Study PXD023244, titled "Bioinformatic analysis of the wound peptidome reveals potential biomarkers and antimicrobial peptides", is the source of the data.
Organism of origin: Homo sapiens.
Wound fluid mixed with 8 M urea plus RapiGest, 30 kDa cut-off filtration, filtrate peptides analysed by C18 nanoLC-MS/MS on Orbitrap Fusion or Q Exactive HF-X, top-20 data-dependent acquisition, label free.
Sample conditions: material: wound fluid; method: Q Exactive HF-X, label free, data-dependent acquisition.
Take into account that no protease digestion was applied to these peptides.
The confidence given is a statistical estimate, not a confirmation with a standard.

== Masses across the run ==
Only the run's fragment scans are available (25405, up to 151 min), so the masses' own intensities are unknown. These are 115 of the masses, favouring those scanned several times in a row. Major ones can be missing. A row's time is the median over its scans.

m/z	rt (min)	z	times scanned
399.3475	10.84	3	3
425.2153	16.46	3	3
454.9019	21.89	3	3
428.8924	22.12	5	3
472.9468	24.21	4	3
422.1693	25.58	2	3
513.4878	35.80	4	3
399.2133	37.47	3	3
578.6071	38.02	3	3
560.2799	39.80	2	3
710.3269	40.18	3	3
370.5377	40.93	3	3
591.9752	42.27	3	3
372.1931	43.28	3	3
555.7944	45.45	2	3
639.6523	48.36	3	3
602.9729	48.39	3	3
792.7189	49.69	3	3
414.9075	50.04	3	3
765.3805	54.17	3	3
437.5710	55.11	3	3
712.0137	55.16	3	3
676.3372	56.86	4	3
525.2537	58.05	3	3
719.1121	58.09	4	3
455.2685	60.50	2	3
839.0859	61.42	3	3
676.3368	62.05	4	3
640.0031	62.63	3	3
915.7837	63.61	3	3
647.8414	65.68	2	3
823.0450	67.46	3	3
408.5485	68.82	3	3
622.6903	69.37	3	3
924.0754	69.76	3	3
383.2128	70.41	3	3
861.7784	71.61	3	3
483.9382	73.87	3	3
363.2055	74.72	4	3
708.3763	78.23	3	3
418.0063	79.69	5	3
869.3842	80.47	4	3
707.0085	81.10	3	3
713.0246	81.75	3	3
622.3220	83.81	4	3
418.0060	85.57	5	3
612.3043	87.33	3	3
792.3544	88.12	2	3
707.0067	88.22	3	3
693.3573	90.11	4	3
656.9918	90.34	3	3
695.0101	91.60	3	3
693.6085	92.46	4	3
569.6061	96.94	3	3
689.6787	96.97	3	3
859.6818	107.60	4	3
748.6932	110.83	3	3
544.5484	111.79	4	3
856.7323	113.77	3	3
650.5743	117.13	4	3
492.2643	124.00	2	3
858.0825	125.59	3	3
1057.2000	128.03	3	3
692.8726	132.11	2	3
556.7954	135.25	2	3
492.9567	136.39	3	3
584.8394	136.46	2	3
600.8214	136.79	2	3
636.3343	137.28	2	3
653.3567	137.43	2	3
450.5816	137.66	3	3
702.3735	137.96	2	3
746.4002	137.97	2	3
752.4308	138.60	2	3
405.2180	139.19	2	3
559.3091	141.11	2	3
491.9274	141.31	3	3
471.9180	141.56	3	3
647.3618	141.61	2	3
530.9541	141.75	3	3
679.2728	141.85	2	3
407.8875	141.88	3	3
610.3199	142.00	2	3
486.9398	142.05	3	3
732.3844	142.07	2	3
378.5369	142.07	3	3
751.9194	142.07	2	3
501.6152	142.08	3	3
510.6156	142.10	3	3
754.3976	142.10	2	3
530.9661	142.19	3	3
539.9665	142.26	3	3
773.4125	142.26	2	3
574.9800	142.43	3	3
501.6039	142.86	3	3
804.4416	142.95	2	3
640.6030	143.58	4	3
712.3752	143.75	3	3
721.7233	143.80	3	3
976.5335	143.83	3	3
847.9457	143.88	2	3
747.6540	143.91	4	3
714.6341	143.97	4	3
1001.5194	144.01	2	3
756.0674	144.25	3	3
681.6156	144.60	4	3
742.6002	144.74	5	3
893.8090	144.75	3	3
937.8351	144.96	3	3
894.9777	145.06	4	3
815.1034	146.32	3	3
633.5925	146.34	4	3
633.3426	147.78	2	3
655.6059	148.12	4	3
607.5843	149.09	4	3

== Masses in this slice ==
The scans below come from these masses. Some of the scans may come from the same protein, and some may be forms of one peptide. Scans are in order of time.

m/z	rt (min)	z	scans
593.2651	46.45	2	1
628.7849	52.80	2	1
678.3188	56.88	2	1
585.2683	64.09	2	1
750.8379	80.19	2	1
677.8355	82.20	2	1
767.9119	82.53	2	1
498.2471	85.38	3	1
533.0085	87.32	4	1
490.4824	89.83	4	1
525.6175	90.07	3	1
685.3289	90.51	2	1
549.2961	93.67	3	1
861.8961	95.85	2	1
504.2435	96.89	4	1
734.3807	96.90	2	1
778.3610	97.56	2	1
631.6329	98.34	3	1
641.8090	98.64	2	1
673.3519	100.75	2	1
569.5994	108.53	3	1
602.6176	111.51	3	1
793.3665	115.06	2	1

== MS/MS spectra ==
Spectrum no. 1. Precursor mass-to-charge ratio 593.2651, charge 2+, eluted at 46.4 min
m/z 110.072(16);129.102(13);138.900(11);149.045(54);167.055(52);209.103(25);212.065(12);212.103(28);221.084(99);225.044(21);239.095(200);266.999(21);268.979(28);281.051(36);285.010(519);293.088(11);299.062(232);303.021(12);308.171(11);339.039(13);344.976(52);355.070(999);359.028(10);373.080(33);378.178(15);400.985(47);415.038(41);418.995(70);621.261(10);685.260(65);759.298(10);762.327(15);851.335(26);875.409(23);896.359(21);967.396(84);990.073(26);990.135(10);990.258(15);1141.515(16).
Annotation: {"immonium H": 110.07, "b_2": 209.10, "b_3": 308.17, "b_6-CH4SO": 621.26, "b_6": 685.26, "b_8": 896.36, "b_9": 967.40}
Peptide candidates:
1. AHVDDM(+15.99)PNALS (prob. 90%)
Protein: Hemoglobin subunit alpha (HBA1, P69905) (or a close relative)

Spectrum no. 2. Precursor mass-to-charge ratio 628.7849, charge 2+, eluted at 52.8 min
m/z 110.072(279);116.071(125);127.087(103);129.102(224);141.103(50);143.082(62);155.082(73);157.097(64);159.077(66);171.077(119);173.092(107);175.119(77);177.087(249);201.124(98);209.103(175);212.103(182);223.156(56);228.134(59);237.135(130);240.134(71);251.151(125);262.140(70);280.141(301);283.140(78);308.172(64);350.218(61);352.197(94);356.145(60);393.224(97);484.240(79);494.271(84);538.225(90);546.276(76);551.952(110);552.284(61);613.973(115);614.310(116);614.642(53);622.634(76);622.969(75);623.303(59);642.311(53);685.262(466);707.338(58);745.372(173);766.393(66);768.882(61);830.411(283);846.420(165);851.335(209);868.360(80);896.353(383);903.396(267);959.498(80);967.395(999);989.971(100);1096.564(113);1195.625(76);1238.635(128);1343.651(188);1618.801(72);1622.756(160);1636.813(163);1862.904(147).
Compared with scan 1, the neutral mass is about 71.04 Da heavier. Recurring here: scan 1's b_2, b_3, b_6, b_8 and b_9.
Annotation: {"immonium H": 110.07, "y_2-H2O": 159.08, "y_2": 177.09, "b_2": 209.10, "int PNA": 283.14, "b_3": 308.17, "b_5": 538.23, "b_6": 685.26, "a_8": 868.36, "b_8": 896.35, "b_9-CH4SO": 903.40, "b_9": 967.40}
Peptide candidates:
1. AHVDDM(+15.99)PNALSA (prob. 99%)
Protein: Hemoglobin subunit alpha (HBA1, P69905) (or a close relative)

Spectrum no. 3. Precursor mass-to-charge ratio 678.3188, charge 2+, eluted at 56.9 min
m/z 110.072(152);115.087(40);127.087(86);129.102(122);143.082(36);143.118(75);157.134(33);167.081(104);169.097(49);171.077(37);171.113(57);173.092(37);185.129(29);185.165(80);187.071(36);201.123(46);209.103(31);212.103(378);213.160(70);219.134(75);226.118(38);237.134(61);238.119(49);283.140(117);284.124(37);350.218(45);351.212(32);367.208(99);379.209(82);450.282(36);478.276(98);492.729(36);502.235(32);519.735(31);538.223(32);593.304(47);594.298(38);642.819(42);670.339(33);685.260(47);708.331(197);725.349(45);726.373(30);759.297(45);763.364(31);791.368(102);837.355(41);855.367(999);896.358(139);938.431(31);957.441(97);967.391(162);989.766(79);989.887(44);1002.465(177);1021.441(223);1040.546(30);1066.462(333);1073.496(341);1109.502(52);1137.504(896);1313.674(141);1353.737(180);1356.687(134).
Against scan 1, the neutral mass is about 170.11 Da heavier. Shifted by that mass: scan 1's b_2 to 379.21 (b_4 here), b_3 to 478.28 (b_5 here), b_6 to 855.37 (b_8 here), b_8 to 1066.46 (b_10 here), b_9 to 1137.50 (b_11 here).
Annotation: {"immonium H": 110.07, "a_2": 143.12, "int AL-CO": 157.13, "b_2": 171.11, "int AL": 185.13, "y_2-H2O": 201.12, "int AH": 209.10, "int PN": 212.10, "y_2": 219.13, "int HV": 237.13, "int PNA": 283.14, "a_4": 351.21, "b_4": 379.21, "a_5": 450.28, "b_5": 478.28, "b_6": 593.30, "b_7": 708.33, "b_8-CH4SO": 791.37, "b_8-H2O": 837.36, "b_8": 855.37, "b_10-CH4SO": 1002.47, "b_10": 1066.46, "b_11-CH4SO": 1073.50, "a_11": 1109.50, "b_11": 1137.50}
Peptide candidates:
1. AVAHVDDM(+15.99)PNALS (prob. 99%)
Protein: Hemoglobin subunit alpha (HBA1, P69905) (or a close relative)

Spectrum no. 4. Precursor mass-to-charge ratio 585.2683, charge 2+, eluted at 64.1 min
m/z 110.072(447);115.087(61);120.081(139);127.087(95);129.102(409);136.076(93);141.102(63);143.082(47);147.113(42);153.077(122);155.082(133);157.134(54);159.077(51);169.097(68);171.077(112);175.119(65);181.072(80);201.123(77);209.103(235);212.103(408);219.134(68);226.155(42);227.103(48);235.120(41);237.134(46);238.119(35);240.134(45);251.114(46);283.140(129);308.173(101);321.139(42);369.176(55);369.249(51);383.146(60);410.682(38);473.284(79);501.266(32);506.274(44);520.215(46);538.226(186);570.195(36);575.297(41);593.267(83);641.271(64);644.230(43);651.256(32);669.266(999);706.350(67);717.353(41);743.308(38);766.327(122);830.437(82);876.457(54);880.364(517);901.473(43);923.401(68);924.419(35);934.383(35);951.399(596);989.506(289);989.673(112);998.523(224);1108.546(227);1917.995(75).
Relative to scan 1, this peptide measures about 15.99 Da lighter. Recurring here: that scan's b_2 and b_3. Moved by the same mass: that scan's b_6 to 669.27, b_8 to 880.36, b_9 to 951.40.
Annotation: {"immonium H": 110.07, "y_2-H2O": 201.12, "b_2": 209.10, "int PN": 212.10, "y_2": 219.13, "int HV": 237.13, "int PNA": 283.14, "b_3": 308.17, "y_5": 501.27, "b_5-H2O": 520.22, "b_5": 538.23, "a_6": 641.27, "b_6-H2O": 651.26, "b_6": 669.27, "b_8": 880.36, "a_9": 923.40, "b_9": 951.40}
Peptide candidates:
1. AHVDDMPNALS (prob. 99%)
Protein: Hemoglobin subunit alpha (HBA1, P69905) (or a close relative)

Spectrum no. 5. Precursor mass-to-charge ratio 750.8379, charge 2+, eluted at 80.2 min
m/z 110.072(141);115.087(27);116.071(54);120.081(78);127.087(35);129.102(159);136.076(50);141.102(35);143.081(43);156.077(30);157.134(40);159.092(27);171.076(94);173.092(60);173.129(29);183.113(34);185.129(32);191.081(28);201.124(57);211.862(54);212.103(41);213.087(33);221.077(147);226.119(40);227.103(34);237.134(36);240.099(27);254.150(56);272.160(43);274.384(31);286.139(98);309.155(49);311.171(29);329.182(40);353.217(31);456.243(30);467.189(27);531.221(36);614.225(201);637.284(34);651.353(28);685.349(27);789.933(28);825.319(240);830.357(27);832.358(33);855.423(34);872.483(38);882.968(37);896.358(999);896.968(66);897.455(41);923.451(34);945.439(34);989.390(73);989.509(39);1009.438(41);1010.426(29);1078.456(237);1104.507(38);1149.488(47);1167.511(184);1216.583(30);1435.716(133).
Annotation: {"immonium H": 110.07, "int AL-CO": 157.13, "int LS-CO": 173.13, "int LS-H2O": 183.11, "int AL": 185.13, "int LS": 201.12, "int PN": 212.10, "y_2": 221.08, "b_2": 237.13, "int ALS-H2O": 254.15, "int ALS": 272.16, "b_4": 467.19, "b_5": 614.23, "b_7": 825.32, "b_8-CH4SO": 832.36, "b_8": 896.36, "b_9-CH4SO": 945.44, "b_9": 1009.44, "b_10-H2O": 1078.46, "b_11": 1167.51}
Peptide candidates:
1. HVDDM(+15.99)PNALSALSD (prob. 99%)
Protein: Hemoglobin subunit alpha (HBA1, P69905) (or a close relative)

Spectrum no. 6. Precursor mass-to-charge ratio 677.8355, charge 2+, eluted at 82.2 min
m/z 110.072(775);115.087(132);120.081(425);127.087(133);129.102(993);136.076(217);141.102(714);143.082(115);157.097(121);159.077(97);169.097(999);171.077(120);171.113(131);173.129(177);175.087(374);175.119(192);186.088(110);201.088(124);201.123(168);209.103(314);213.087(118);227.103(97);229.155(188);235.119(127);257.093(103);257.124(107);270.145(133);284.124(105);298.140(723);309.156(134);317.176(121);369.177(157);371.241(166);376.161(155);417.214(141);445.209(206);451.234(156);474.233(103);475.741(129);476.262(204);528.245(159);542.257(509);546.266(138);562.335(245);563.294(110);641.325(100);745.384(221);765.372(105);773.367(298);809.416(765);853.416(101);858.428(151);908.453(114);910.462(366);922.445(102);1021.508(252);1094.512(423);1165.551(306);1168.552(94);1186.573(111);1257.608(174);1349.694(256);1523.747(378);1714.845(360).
Annotation: {"immonium H": 110.07, "immonium F": 120.08, "a_2": 141.10, "int AS": 159.08, "b_2": 169.10, "int AV": 171.11, "int SL-CO": 173.13, "int AE": 201.09, "int SL": 201.12, "int HA": 209.10, "a_3": 270.15, "b_3": 298.14, "a_4": 417.21, "b_4": 445.21, "b_9++": 475.74, "int PAVHA": 476.26, "b_5-H2O": 528.25, "y_5": 542.26, "int PAVHAS": 563.29, "y_6": 641.33, "y_8": 809.42, "y_9": 910.46, "b_10": 1021.51, "y_11": 1186.57, "y_12": 1257.61}
Peptide candidates:
1. PAEFTPAVHASLD (prob. 99%)
Protein: Hemoglobin subunit alpha (HBA1, P69905) (or a close relative)

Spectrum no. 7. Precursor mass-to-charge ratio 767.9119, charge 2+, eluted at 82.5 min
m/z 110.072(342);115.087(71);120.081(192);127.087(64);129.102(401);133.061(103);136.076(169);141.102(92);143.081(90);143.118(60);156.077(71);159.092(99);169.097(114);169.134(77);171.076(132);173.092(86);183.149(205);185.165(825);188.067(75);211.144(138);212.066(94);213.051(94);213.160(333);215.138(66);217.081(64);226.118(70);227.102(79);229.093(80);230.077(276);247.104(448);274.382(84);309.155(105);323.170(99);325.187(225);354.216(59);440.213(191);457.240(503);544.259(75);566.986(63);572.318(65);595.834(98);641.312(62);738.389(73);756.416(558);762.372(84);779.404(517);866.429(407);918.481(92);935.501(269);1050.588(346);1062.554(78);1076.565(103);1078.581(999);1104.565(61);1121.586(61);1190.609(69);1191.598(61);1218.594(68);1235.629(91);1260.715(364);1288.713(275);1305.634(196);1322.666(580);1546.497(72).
Annotation: {"y_1": 133.06, "immonium W": 159.09, "int PI-CO": 183.15, "a_2": 185.17, "int PI": 211.14, "b_2": 213.16, "int PQ": 226.12, "y_2-H2O": 229.09, "y_2-NH3": 230.08, "y_2": 247.10, "int PPQ": 323.17, "int PIN": 325.19, "y_4-NH3": 440.21, "y_4": 457.24, "int SNWR": 544.26, "b_6": 756.42, "y_7-NH3": 762.37, "y_7": 779.40, "y_8-NH3": 918.48, "y_8": 935.50, "a_9": 1050.59, "b_9": 1078.58, "y_9-NH3": 1104.57, "y_9": 1121.59, "y_10-NH3": 1218.59, "y_10": 1235.63, "a_11": 1260.72, "b_11": 1288.71, "y_11-NH3": 1305.63, "y_11": 1322.67}
Peptide candidates:
1. LVSNWRPPQPINN (prob. 99%)
Protein: Carbonic anhydrase 3 (CA3, P07451)

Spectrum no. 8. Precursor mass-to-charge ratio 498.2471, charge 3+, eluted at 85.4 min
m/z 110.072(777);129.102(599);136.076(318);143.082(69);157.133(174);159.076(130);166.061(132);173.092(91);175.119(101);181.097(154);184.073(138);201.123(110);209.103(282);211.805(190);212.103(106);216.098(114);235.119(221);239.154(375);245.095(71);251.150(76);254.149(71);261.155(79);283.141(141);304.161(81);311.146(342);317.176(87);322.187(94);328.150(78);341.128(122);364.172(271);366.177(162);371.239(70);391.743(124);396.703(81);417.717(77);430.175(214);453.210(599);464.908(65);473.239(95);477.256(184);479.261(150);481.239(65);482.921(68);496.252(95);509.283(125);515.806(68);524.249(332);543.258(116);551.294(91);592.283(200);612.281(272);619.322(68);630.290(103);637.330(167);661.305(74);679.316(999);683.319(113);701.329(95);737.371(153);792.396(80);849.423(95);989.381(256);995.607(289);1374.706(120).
Annotation: {"immonium H": 110.07, "b_2-CH4SO": 181.10, "y_2-H2O": 209.10, "b_2": 245.10, "int PNA": 283.14, "int LHA": 322.19, "b_3-H2O": 341.13, "y_3": 364.17, "b_4-CH4SO": 366.18, "y_7++": 396.70, "b_4": 430.18, "int SDLH": 453.21, "y_4": 477.26, "b_5-CH4SO": 479.26, "b_5": 543.26, "y_5": 592.28, "b_6-H2O": 612.28, "b_6": 630.29, "b_7-CH4SO": 637.33, "y_6-H2O": 661.31, "y_6": 679.32, "b_7-H2O": 683.32, "b_7": 701.33, "y_7": 792.40}
Peptide candidates:
1. M(+15.99)PNALSALSDLHAH (prob. 99%)
Protein: Hemoglobin subunit alpha (HBA1, P69905) (or a close relative)

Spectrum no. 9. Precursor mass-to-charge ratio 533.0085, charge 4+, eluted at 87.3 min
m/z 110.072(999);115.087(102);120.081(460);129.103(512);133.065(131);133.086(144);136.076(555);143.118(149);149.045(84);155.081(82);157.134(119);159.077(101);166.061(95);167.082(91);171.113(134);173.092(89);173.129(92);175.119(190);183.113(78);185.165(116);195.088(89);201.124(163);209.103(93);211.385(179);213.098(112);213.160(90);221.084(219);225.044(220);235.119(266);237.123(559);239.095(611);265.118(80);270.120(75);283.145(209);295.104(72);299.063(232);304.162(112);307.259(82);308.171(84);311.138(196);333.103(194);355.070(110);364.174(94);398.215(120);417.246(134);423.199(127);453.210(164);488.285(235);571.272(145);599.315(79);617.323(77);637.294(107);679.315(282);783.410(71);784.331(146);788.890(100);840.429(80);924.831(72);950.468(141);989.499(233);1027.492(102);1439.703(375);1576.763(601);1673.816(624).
Annotation: {"immonium H": 110.07, "a_2": 143.12, "b_2": 171.11, "y_2-H2O": 209.10, "b_3": 308.17, "y_3": 364.17, "b_6": 637.29, "y_6": 679.32, "b_7": 784.33, "y_9": 950.47}
Peptide candidates:
1. VAHVDDM(+15.99)PNALSALSDLHAH (prob. 90%)
Protein: Hemoglobin subunit alpha (HBA1, P69905) (or a close relative)

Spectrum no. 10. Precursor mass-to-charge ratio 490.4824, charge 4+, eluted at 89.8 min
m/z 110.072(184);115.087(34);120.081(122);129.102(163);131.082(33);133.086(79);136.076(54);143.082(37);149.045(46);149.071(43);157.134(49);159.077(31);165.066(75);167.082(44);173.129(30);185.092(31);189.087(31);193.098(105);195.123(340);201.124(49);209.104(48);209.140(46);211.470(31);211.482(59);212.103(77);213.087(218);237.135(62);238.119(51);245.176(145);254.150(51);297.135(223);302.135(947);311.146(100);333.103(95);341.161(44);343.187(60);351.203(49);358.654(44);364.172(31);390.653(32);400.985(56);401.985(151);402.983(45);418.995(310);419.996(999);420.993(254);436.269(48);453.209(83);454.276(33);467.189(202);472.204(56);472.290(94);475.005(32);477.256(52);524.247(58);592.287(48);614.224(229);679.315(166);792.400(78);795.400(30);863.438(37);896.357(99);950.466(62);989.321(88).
Against scan 9, this peptide measures about 170.10 Da lighter. Recurring here: that scan's y_3, y_6 and y_9. Moved by the same mass: that scan's b_6 to 467.19 (b_4 here), b_7 to 614.22 (b_5 here).
Annotation: {"immonium H": 110.07, "y_2-H2O": 209.10, "a_2": 209.14, "b_2": 237.14, "y_3": 364.17, "b_4": 467.19, "y_4": 477.26, "y_5": 592.29, "b_5": 614.22, "y_6": 679.32, "y_7": 792.40, "y_8": 863.44, "b_8": 896.36, "y_9": 950.47}
Peptide candidates:
1. HVDDM(+15.99)PNALSALSDLHAH (prob. 99%)
Protein: Hemoglobin subunit alpha (HBA1, P69905) (or a close relative)

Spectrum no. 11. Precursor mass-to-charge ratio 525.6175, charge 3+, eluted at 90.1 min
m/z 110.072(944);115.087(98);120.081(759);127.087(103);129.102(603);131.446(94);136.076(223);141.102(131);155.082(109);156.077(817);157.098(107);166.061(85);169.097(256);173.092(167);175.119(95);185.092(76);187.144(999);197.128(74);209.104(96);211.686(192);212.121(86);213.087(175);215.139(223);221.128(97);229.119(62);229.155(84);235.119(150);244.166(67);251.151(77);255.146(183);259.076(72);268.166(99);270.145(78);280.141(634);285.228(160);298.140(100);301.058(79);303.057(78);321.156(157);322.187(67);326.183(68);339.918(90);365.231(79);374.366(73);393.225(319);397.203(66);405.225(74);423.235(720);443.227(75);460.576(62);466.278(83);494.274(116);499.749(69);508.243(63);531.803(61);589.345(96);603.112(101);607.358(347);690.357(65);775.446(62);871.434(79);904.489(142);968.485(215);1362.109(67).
Annotation: {"immonium H": 110.07, "immonium F": 120.08, "int PA-CO": 141.10, "y_1": 156.08, "int PA": 169.10, "a_2": 187.14, "b_2-H2O": 197.13, "int AH": 209.10, "y_4++": 212.12, "b_2": 215.14, "int HL": 251.15, "y_2": 255.15, "b_3-H2O": 268.17, "int TPA": 270.15, "int AAH": 280.14, "int PAE": 298.14, "int AHL": 322.19, "y_3": 326.18, "int LAAH": 393.23, "y_4-H2O": 405.23, "y_4": 423.24, "a_5": 466.28, "b_5": 494.27, "b_6-H2O": 589.35, "b_6": 607.36, "b_8": 775.45, "y_8": 871.43, "b_9": 904.49, "y_9": 968.49}
Peptide candidates:
1. TLAAHLPAEFTPAVH (prob. 99%)
Protein: Hemoglobin subunit alpha (HBA1, P69905) (or a close relative)

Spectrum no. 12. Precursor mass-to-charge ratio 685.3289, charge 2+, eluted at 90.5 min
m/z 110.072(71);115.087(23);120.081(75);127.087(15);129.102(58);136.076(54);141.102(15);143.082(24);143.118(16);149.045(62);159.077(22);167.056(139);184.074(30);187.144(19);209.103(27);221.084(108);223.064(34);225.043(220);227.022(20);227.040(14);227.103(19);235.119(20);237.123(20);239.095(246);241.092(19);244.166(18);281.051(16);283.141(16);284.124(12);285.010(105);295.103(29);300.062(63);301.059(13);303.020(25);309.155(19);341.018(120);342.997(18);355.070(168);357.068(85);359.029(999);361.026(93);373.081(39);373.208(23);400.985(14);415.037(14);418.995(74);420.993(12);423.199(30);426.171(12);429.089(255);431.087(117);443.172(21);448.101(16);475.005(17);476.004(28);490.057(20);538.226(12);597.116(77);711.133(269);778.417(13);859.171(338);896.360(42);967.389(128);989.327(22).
Relative to scan 2, the neutral mass is about 113.09 Da heavier. Shared peaks include scan 2's b_2, b_5, b_8 and b_9.
Annotation: {"immonium H": 110.07, "b_2": 209.10, "b_4": 423.20, "b_5": 538.23, "b_8": 896.36, "b_9": 967.39}
Peptide candidates:
1. AHVDDM(+15.99)PNALSAL (prob. 90%)
Protein: Hemoglobin subunit alpha (HBA1, P69905) (or a close relative)

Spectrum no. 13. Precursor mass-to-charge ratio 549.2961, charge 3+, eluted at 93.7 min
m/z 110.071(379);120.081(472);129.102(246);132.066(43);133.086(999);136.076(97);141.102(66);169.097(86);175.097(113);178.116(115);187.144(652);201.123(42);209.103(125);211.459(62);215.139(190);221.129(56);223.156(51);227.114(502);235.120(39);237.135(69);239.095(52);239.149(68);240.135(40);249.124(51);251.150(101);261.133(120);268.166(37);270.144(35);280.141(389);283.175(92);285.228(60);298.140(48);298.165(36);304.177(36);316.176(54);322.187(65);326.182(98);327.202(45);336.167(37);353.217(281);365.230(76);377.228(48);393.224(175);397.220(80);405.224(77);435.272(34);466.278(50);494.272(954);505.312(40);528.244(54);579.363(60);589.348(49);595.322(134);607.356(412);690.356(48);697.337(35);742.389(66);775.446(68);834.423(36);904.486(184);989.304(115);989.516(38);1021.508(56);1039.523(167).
Relative to scan 11, this peptide measures about 71.04 Da heavier. Shared peaks include scan 11's b_2, b_5, b_6, b_8 and b_9. Moved by the same mass: that scan's y_1 to 227.11 (y_2 here), y_2 to 326.18 (y_3 here), y_3 to 397.22 (y_4 here), y_9 to 1039.52 (y_10 here).
Annotation: {"immonium H": 110.07, "immonium F": 120.08, "int PA-CO": 141.10, "int PA": 169.10, "a_2": 187.14, "y_2-H2O": 209.10, "b_2": 215.14, "int FT-CO": 221.13, "int HL-CO": 223.16, "y_2": 227.11, "int VH": 237.14, "int FT": 249.12, "int HL": 251.15, "b_3-H2O": 268.17, "int TPA": 270.14, "int AAH": 280.14, "int PAE": 298.14, "y_6++": 298.17, "int AHL": 322.19, "y_3": 326.18, "int LAAH": 393.22, "y_4": 397.22, "int PAVH": 405.22, "a_5": 466.28, "b_5": 494.27, "a_6": 579.36, "b_6-H2O": 589.35, "y_6": 595.32, "b_6": 607.36, "y_7": 742.39, "b_8": 775.45, "b_9": 904.49, "y_10-H2O": 1021.51, "y_10": 1039.52}
Peptide candidates:
1. TLAAHLPAEFTPAVHA (prob. 99%)
Protein: Hemoglobin subunit alpha (HBA1, P69905) (or a close relative)

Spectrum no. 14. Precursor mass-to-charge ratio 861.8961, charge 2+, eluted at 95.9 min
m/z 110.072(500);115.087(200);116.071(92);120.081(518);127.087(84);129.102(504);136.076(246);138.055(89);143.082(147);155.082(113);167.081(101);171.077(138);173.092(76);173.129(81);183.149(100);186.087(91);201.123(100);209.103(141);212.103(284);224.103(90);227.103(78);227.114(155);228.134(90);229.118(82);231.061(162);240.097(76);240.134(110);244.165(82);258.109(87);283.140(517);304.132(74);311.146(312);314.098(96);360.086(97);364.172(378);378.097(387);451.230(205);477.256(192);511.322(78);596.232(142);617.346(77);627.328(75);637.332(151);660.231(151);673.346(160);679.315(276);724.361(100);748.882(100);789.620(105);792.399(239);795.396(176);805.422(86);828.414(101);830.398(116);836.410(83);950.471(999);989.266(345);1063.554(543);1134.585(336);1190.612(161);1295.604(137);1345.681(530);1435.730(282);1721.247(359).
Relative to scan 8, the neutral mass is about 230.06 Da heavier. Shared peaks include scan 8's y_3, y_4, y_6 and y_7. Shifted by that mass: that scan's b_4 to 660.23 (b_6 here).
Annotation: {"immonium H": 110.07, "y_2-H2O": 209.10, "y_2": 227.11, "b_2": 231.06, "int PNA": 283.14, "b_3-CH4SO": 314.10, "b_3-H2O": 360.09, "y_3": 364.17, "b_3": 378.10, "y_4": 477.26, "b_6-CH4SO": 596.23, "b_6": 660.23, "y_13++": 673.35, "y_6": 679.32, "y_7": 792.40, "y_9": 950.47, "y_10": 1063.55, "y_11": 1134.59, "b_13-CH4SO": 1295.60, "y_13": 1345.68}
Peptide candidates:
1. DDM(+15.99)PNALSALSDLHAH (prob. 99%)
Protein: Hemoglobin subunit alpha (HBA1, P69905) (or a close relative)

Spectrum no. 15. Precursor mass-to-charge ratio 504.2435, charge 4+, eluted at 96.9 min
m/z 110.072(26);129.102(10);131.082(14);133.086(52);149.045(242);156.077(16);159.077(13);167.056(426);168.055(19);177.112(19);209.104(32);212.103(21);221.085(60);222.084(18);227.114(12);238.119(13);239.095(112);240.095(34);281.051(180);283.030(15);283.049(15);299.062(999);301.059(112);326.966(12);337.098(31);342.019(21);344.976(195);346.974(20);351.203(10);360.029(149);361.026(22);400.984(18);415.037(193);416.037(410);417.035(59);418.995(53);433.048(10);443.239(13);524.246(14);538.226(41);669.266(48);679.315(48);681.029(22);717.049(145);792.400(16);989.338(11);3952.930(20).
Relative to scan 4, the neutral mass is about 844.42 Da heavier. Recurring here: that scan's b_2, b_5 and b_6.
Annotation: {"immonium H": 110.07, "y_1": 156.08, "b_2": 209.10, "b_4++": 212.10, "y_2": 227.11, "b_5": 538.23, "b_6": 669.27, "y_6": 679.32, "y_7": 792.40}
Peptide candidates:
1. AHVDDMPNALSALSDLHAH (prob. 90%)
Protein: Hemoglobin subunit alpha (HBA1, P69905) (or a close relative)

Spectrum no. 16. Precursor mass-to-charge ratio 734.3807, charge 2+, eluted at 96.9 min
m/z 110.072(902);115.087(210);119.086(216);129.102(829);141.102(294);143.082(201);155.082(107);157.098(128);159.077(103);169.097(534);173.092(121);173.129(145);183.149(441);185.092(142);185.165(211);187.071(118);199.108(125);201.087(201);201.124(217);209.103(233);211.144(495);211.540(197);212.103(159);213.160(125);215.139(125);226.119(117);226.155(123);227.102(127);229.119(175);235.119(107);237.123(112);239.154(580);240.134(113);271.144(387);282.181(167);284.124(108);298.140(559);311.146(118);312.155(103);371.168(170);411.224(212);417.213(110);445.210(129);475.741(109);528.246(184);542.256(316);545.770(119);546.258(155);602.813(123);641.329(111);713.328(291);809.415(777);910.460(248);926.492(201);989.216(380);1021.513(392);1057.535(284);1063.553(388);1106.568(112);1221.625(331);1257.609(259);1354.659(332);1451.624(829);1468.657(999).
Compared with scan 6, the neutral mass is about 113.09 Da heavier. The peaks in common include scan 6's y_5, y_6, y_8, y_9 and y_12. Moved by the same mass: scan 6's b_2 to 282.18 (b_3 here), b_3 to 411.22 (b_4 here).
Annotation: {"immonium H": 110.07, "a_2": 183.15, "b_2": 211.14, "y_2-H2O": 229.12, "b_3": 282.18, "int PAE": 298.14, "b_4": 411.22, "int FTPA": 417.21, "int PAEF": 445.21, "y_5": 542.26, "int PAEFT": 546.26, "y_6": 641.33, "y_8": 809.42, "y_9": 910.46, "b_9": 926.49, "y_10": 1057.54, "b_10": 1063.55, "b_12": 1221.63, "y_12": 1257.61, "y_13": 1354.66}
Peptide candidates:
1. LPAEFTPAVHASLD (prob. 99%)
Protein: Hemoglobin subunit alpha (HBA1, P69905) (or a close relative)

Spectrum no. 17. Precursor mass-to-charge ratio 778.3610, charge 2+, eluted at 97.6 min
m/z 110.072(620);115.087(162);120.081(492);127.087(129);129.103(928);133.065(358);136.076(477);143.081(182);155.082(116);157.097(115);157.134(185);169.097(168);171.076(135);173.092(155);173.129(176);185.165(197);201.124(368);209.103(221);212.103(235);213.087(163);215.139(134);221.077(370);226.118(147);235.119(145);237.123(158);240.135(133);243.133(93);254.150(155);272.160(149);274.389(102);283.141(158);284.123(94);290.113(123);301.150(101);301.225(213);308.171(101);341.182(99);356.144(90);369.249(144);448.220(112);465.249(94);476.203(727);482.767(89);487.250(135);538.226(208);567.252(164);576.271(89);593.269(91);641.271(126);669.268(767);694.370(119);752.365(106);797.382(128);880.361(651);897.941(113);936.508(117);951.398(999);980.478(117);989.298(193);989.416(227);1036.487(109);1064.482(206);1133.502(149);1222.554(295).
Compared with scan 4, this peptide measures about 386.19 Da heavier. Shared peaks include that scan's b_2, b_3, b_5, b_6, b_8 and b_9.
Annotation: {"immonium H": 110.07, "b_2": 209.10, "y_2": 221.08, "int ALS-H2O": 254.15, "int ALS": 272.16, "int PNA": 283.14, "b_3": 308.17, "b_9++": 476.20, "b_5": 538.23, "b_11-H2O++": 567.25, "a_6": 641.27, "b_6": 669.27, "b_8": 880.36, "b_9": 951.40, "a_10": 1036.49, "b_10": 1064.48, "b_12": 1222.55}
Peptide candidates:
1. AHVDDMPNALSALSD (prob. 99%)
Protein: Hemoglobin subunit alpha (HBA1, P69905) (or a close relative)

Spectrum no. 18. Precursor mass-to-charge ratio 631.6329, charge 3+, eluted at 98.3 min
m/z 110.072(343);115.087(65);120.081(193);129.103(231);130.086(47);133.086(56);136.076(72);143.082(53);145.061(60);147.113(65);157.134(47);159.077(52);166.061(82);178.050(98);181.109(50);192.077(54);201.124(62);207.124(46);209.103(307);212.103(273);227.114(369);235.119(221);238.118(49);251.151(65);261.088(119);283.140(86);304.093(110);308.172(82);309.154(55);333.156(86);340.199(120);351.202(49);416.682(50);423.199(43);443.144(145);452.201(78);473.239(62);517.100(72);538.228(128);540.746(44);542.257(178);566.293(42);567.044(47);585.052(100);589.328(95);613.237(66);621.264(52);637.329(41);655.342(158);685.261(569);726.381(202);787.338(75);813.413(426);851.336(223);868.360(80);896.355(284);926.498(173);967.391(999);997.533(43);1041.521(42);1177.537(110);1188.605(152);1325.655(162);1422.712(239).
Compared with scan 12, this peptide measures about 523.23 Da heavier. Recurring here: that scan's b_2, b_4, b_5, b_8 and b_9.
Annotation: {"immonium H": 110.07, "int SA": 159.08, "a_2": 181.11, "int LS": 201.12, "b_2": 209.10, "b_4++": 212.10, "y_2": 227.11, "int LH": 251.15, "int PNA": 283.14, "b_3": 308.17, "y_3": 340.20, "b_4": 423.20, "b_5": 538.23, "b_10++": 540.75, "y_5": 542.26, "b_6-CH4SO": 621.26, "y_6-H2O": 637.33, "y_6": 655.34, "b_6": 685.26, "y_7": 726.38, "y_8": 813.41, "a_8": 868.36, "b_8": 896.36, "y_9": 926.50, "b_9": 967.39, "y_10": 997.53}
Peptide candidates:
1. AHVDDM(+15.99)PNALSALSDLHA (prob. 99%)
Protein: Hemoglobin subunit alpha (HBA1, P69905) (or a close relative)

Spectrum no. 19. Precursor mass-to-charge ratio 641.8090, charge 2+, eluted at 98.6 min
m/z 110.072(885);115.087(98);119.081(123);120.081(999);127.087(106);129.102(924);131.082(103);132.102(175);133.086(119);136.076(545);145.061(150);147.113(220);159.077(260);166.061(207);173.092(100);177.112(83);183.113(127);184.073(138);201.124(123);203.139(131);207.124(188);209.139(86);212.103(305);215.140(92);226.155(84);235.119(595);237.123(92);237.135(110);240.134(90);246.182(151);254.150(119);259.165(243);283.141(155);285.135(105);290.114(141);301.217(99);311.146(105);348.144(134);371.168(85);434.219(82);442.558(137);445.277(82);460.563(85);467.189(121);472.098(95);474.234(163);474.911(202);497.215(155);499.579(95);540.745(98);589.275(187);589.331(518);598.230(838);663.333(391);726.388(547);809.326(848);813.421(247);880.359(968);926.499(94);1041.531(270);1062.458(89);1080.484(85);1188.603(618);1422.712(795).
Annotation: {"immonium H": 110.07, "y_1": 132.10, "y_2": 203.14, "a_2": 209.14, "b_2": 237.14, "int PNA": 283.14, "b_6++": 348.14, "b_4": 467.19, "b_10++": 540.75, "b_5": 598.23, "b_7": 809.33, "b_8": 880.36, "b_10": 1080.48}
Peptide candidates:
1. HVDDMPNALSAL (prob. 99%)
Protein: Hemoglobin subunit alpha (HBA1, P69905) (or a close relative)

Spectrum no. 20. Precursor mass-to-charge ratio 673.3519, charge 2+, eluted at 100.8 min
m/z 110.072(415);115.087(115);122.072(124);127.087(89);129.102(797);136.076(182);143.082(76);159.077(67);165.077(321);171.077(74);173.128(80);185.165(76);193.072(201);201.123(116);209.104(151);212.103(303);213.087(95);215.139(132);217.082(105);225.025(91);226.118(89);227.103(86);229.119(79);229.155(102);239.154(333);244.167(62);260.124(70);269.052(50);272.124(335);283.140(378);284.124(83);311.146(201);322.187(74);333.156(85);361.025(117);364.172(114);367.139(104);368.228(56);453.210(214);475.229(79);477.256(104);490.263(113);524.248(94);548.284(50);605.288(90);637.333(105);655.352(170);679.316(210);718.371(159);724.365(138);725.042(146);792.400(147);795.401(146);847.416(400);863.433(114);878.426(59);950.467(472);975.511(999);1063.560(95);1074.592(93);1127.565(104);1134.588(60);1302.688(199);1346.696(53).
Against scan 8, the neutral mass is about 147.03 Da lighter. Recurring here: that scan's y_3, y_4, y_6 and y_7. Moved by the same mass: that scan's b_4 to 283.14 (b_3 here).
Annotation: {"immonium H": 110.07, "y_2-H2O": 209.10, "b_2": 212.10, "b_3": 283.14, "int LHA": 322.19, "y_3": 364.17, "int SDLH": 453.21, "y_4": 477.26, "y_6": 679.32, "y_7": 792.40, "y_8": 863.43, "y_9": 950.47, "y_10": 1063.56, "y_11": 1134.59}
Peptide candidates:
1. PNALSALSDLHAH (prob. 90%)
Protein: Hemoglobin subunit alpha (HBA1, P69905) (or a close relative)

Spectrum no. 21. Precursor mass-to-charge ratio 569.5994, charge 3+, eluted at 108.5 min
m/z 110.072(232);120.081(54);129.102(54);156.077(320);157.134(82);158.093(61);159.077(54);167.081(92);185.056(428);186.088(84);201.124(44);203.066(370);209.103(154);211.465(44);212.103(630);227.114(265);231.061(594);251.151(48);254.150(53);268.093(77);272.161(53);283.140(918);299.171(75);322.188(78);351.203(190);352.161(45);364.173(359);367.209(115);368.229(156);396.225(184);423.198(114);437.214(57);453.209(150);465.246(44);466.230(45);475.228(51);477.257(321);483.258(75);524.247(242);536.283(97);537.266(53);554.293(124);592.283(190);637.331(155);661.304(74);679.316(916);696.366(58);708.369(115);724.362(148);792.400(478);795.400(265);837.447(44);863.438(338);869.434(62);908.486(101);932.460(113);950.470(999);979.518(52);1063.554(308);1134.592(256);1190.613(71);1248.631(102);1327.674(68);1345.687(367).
Compared with scan 14, this peptide measures about 16.00 Da lighter. Shared peaks include scan 14's y_3, y_4, y_6, y_7, y_9, y_10, y_11 and y_13.
Annotation: {"immonium H": 110.07, "y_1": 156.08, "int NA-CO": 158.09, "int SA": 159.08, "int NA": 186.09, "int LS": 201.12, "a_2": 203.07, "y_2-H2O": 209.10, "int PN": 212.10, "y_2": 227.11, "b_2": 231.06, "int LH": 251.15, "int ALS-H2O": 254.15, "int ALS": 272.16, "int PNA": 283.14, "int NAL": 299.17, "int LHA": 322.19, "y_3": 364.17, "int PNAL": 396.23, "int DLHA": 437.21, "int SDLH": 453.21, "y_4": 477.26, "int PNALS": 483.26, "int PNALSA": 554.29, "y_5": 592.28, "y_6-H2O": 661.30, "y_6": 679.32, "y_7": 792.40, "y_8": 863.44, "y_9-H2O": 932.46, "y_9": 950.47, "y_10": 1063.55, "y_11": 1134.59, "y_12": 1248.63, "y_13-H2O": 1327.67, "y_13": 1345.69}
Peptide candidates:
1. DDMPNALSALSDLHAH (prob. 99%)
Protein: Hemoglobin subunit alpha (HBA1, P69905) (or a close relative)

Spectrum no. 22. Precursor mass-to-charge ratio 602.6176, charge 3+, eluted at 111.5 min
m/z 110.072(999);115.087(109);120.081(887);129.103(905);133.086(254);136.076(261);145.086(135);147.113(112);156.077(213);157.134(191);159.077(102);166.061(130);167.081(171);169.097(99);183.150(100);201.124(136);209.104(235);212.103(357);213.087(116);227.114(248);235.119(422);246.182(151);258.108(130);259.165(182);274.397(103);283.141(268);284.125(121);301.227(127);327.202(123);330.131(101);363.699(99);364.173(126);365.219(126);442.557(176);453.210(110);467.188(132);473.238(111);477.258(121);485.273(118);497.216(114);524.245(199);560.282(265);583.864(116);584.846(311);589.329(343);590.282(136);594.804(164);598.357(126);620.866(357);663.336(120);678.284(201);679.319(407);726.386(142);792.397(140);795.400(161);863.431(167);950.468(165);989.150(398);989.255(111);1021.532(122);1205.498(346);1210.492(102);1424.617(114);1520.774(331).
Against scan 21, this peptide measures about 99.05 Da heavier. Shared peaks include scan 21's y_1, y_2, y_3, y_4, y_6, y_7, y_8 and y_9.
Annotation: {"immonium H": 110.07, "y_1": 156.08, "y_2-H2O": 209.10, "y_2": 227.11, "b_3": 330.13, "y_3": 364.17, "y_4": 477.26, "y_6": 679.32, "y_7": 792.40, "y_8": 863.43, "y_9": 950.47}
Peptide candidates:
1. VDDMPNALSALSDLHAH (prob. 90%)
Protein: Hemoglobin subunit alpha (HBA1, P69905) (or a close relative)

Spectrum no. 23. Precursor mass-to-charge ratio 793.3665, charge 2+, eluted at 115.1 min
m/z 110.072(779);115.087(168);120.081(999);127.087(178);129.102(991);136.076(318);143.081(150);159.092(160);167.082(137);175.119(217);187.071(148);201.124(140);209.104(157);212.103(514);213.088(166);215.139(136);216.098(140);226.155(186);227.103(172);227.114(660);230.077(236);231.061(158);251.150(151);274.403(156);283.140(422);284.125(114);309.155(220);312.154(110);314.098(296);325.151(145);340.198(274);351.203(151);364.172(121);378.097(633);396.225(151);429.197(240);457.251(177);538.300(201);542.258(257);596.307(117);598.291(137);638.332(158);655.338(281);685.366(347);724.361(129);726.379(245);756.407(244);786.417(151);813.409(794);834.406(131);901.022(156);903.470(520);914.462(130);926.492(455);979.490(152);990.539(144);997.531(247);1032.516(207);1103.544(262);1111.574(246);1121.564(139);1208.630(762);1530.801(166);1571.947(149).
Relative to scan 14, this peptide measures about 137.06 Da lighter. The peaks in common include scan 14's b_2 and b_3. Moved by the same mass: that scan's y_3 to 227.11 (y_2 here), y_4 to 340.20 (y_3 here), y_6 to 542.26 (y_5 here), y_7 to 655.34 (y_6 here), y_9 to 813.41 (y_8 here).
Annotation: {"immonium H": 110.07, "y_2-H2O": 209.10, "y_2": 227.11, "b_2": 231.06, "int PNA": 283.14, "b_3-CH4SO": 314.10, "y_3": 340.20, "b_3": 378.10, "int PNAL": 396.23, "y_5": 542.26, "y_12-NH3++": 596.31, "y_6": 655.34, "y_7": 726.38, "y_8": 813.41, "y_9": 926.49, "y_10": 997.53, "y_11": 1111.57, "y_12": 1208.63}
Peptide candidates:
1. DDM(+15.99)PNALSALSDLHA (prob. 99%)
Protein: Hemoglobin subunit alpha (HBA1, P69905) (or a close relative)

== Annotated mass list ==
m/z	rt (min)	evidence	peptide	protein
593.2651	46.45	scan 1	AHVDDM(+15.99)PNALS	HBA1 (or a close relative)
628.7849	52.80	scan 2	AHVDDM(+15.99)PNALSA	HBA1 (or a close relative)
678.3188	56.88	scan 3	AVAHVDDM(+15.99)PNALS	HBA1 (or a close relative)
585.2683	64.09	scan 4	AHVDDMPNALS	HBA1 (or a close relative)
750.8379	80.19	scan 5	HVDDM(+15.99)PNALSALSD	HBA1 (or a close relative)
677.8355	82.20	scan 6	PAEFTPAVHASLD	HBA1 (or a close relative)
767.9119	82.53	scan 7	LVSNWRPPQPINN	CA3
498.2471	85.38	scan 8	M(+15.99)PNALSALSDLHAH	HBA1 (or a close relative)
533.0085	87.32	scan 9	VAHVDDM(+15.99)PNALSALSDLHAH	HBA1 (or a close relative)
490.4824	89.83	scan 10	HVDDM(+15.99)PNALSALSDLHAH	HBA1 (or a close relative)
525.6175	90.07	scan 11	TLAAHLPAEFTPAVH	HBA1 (or a close relative)
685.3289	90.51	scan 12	AHVDDM(+15.99)PNALSAL	HBA1 (or a close relative)
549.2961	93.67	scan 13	TLAAHLPAEFTPAVHA	HBA1 (or a close relative)
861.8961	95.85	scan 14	DDM(+15.99)PNALSALSDLHAH	HBA1 (or a close relative)
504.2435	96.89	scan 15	AHVDDMPNALSALSDLHAH	HBA1 (or a close relative)
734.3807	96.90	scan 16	LPAEFTPAVHASLD	HBA1 (or a close relative)
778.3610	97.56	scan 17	AHVDDMPNALSALSD	HBA1 (or a close relative)
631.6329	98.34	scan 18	AHVDDM(+15.99)PNALSALSDLHA	HBA1 (or a close relative)
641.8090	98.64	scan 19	HVDDMPNALSAL	HBA1 (or a close relative)
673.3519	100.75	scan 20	PNALSALSDLHAH	HBA1 (or a close relative)
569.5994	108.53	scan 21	DDMPNALSALSDLHAH	HBA1 (or a close relative)
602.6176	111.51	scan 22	VDDMPNALSALSDLHAH	HBA1 (or a close relative)
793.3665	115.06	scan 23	DDM(+15.99)PNALSALSDLHA	HBA1 (or a close relative)

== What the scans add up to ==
- Scans 1, 2, 3, 4, 5, 6, 8, 9, 10, 11, 12, 13, 14, 15, 16, 17, 18, 19, 20, 21, 22 and 23: 20 peptides of Hemoglobin subunit alpha (HBA1, P69905). These scans cover residues 70-90 and 109-127 of its 142 residues.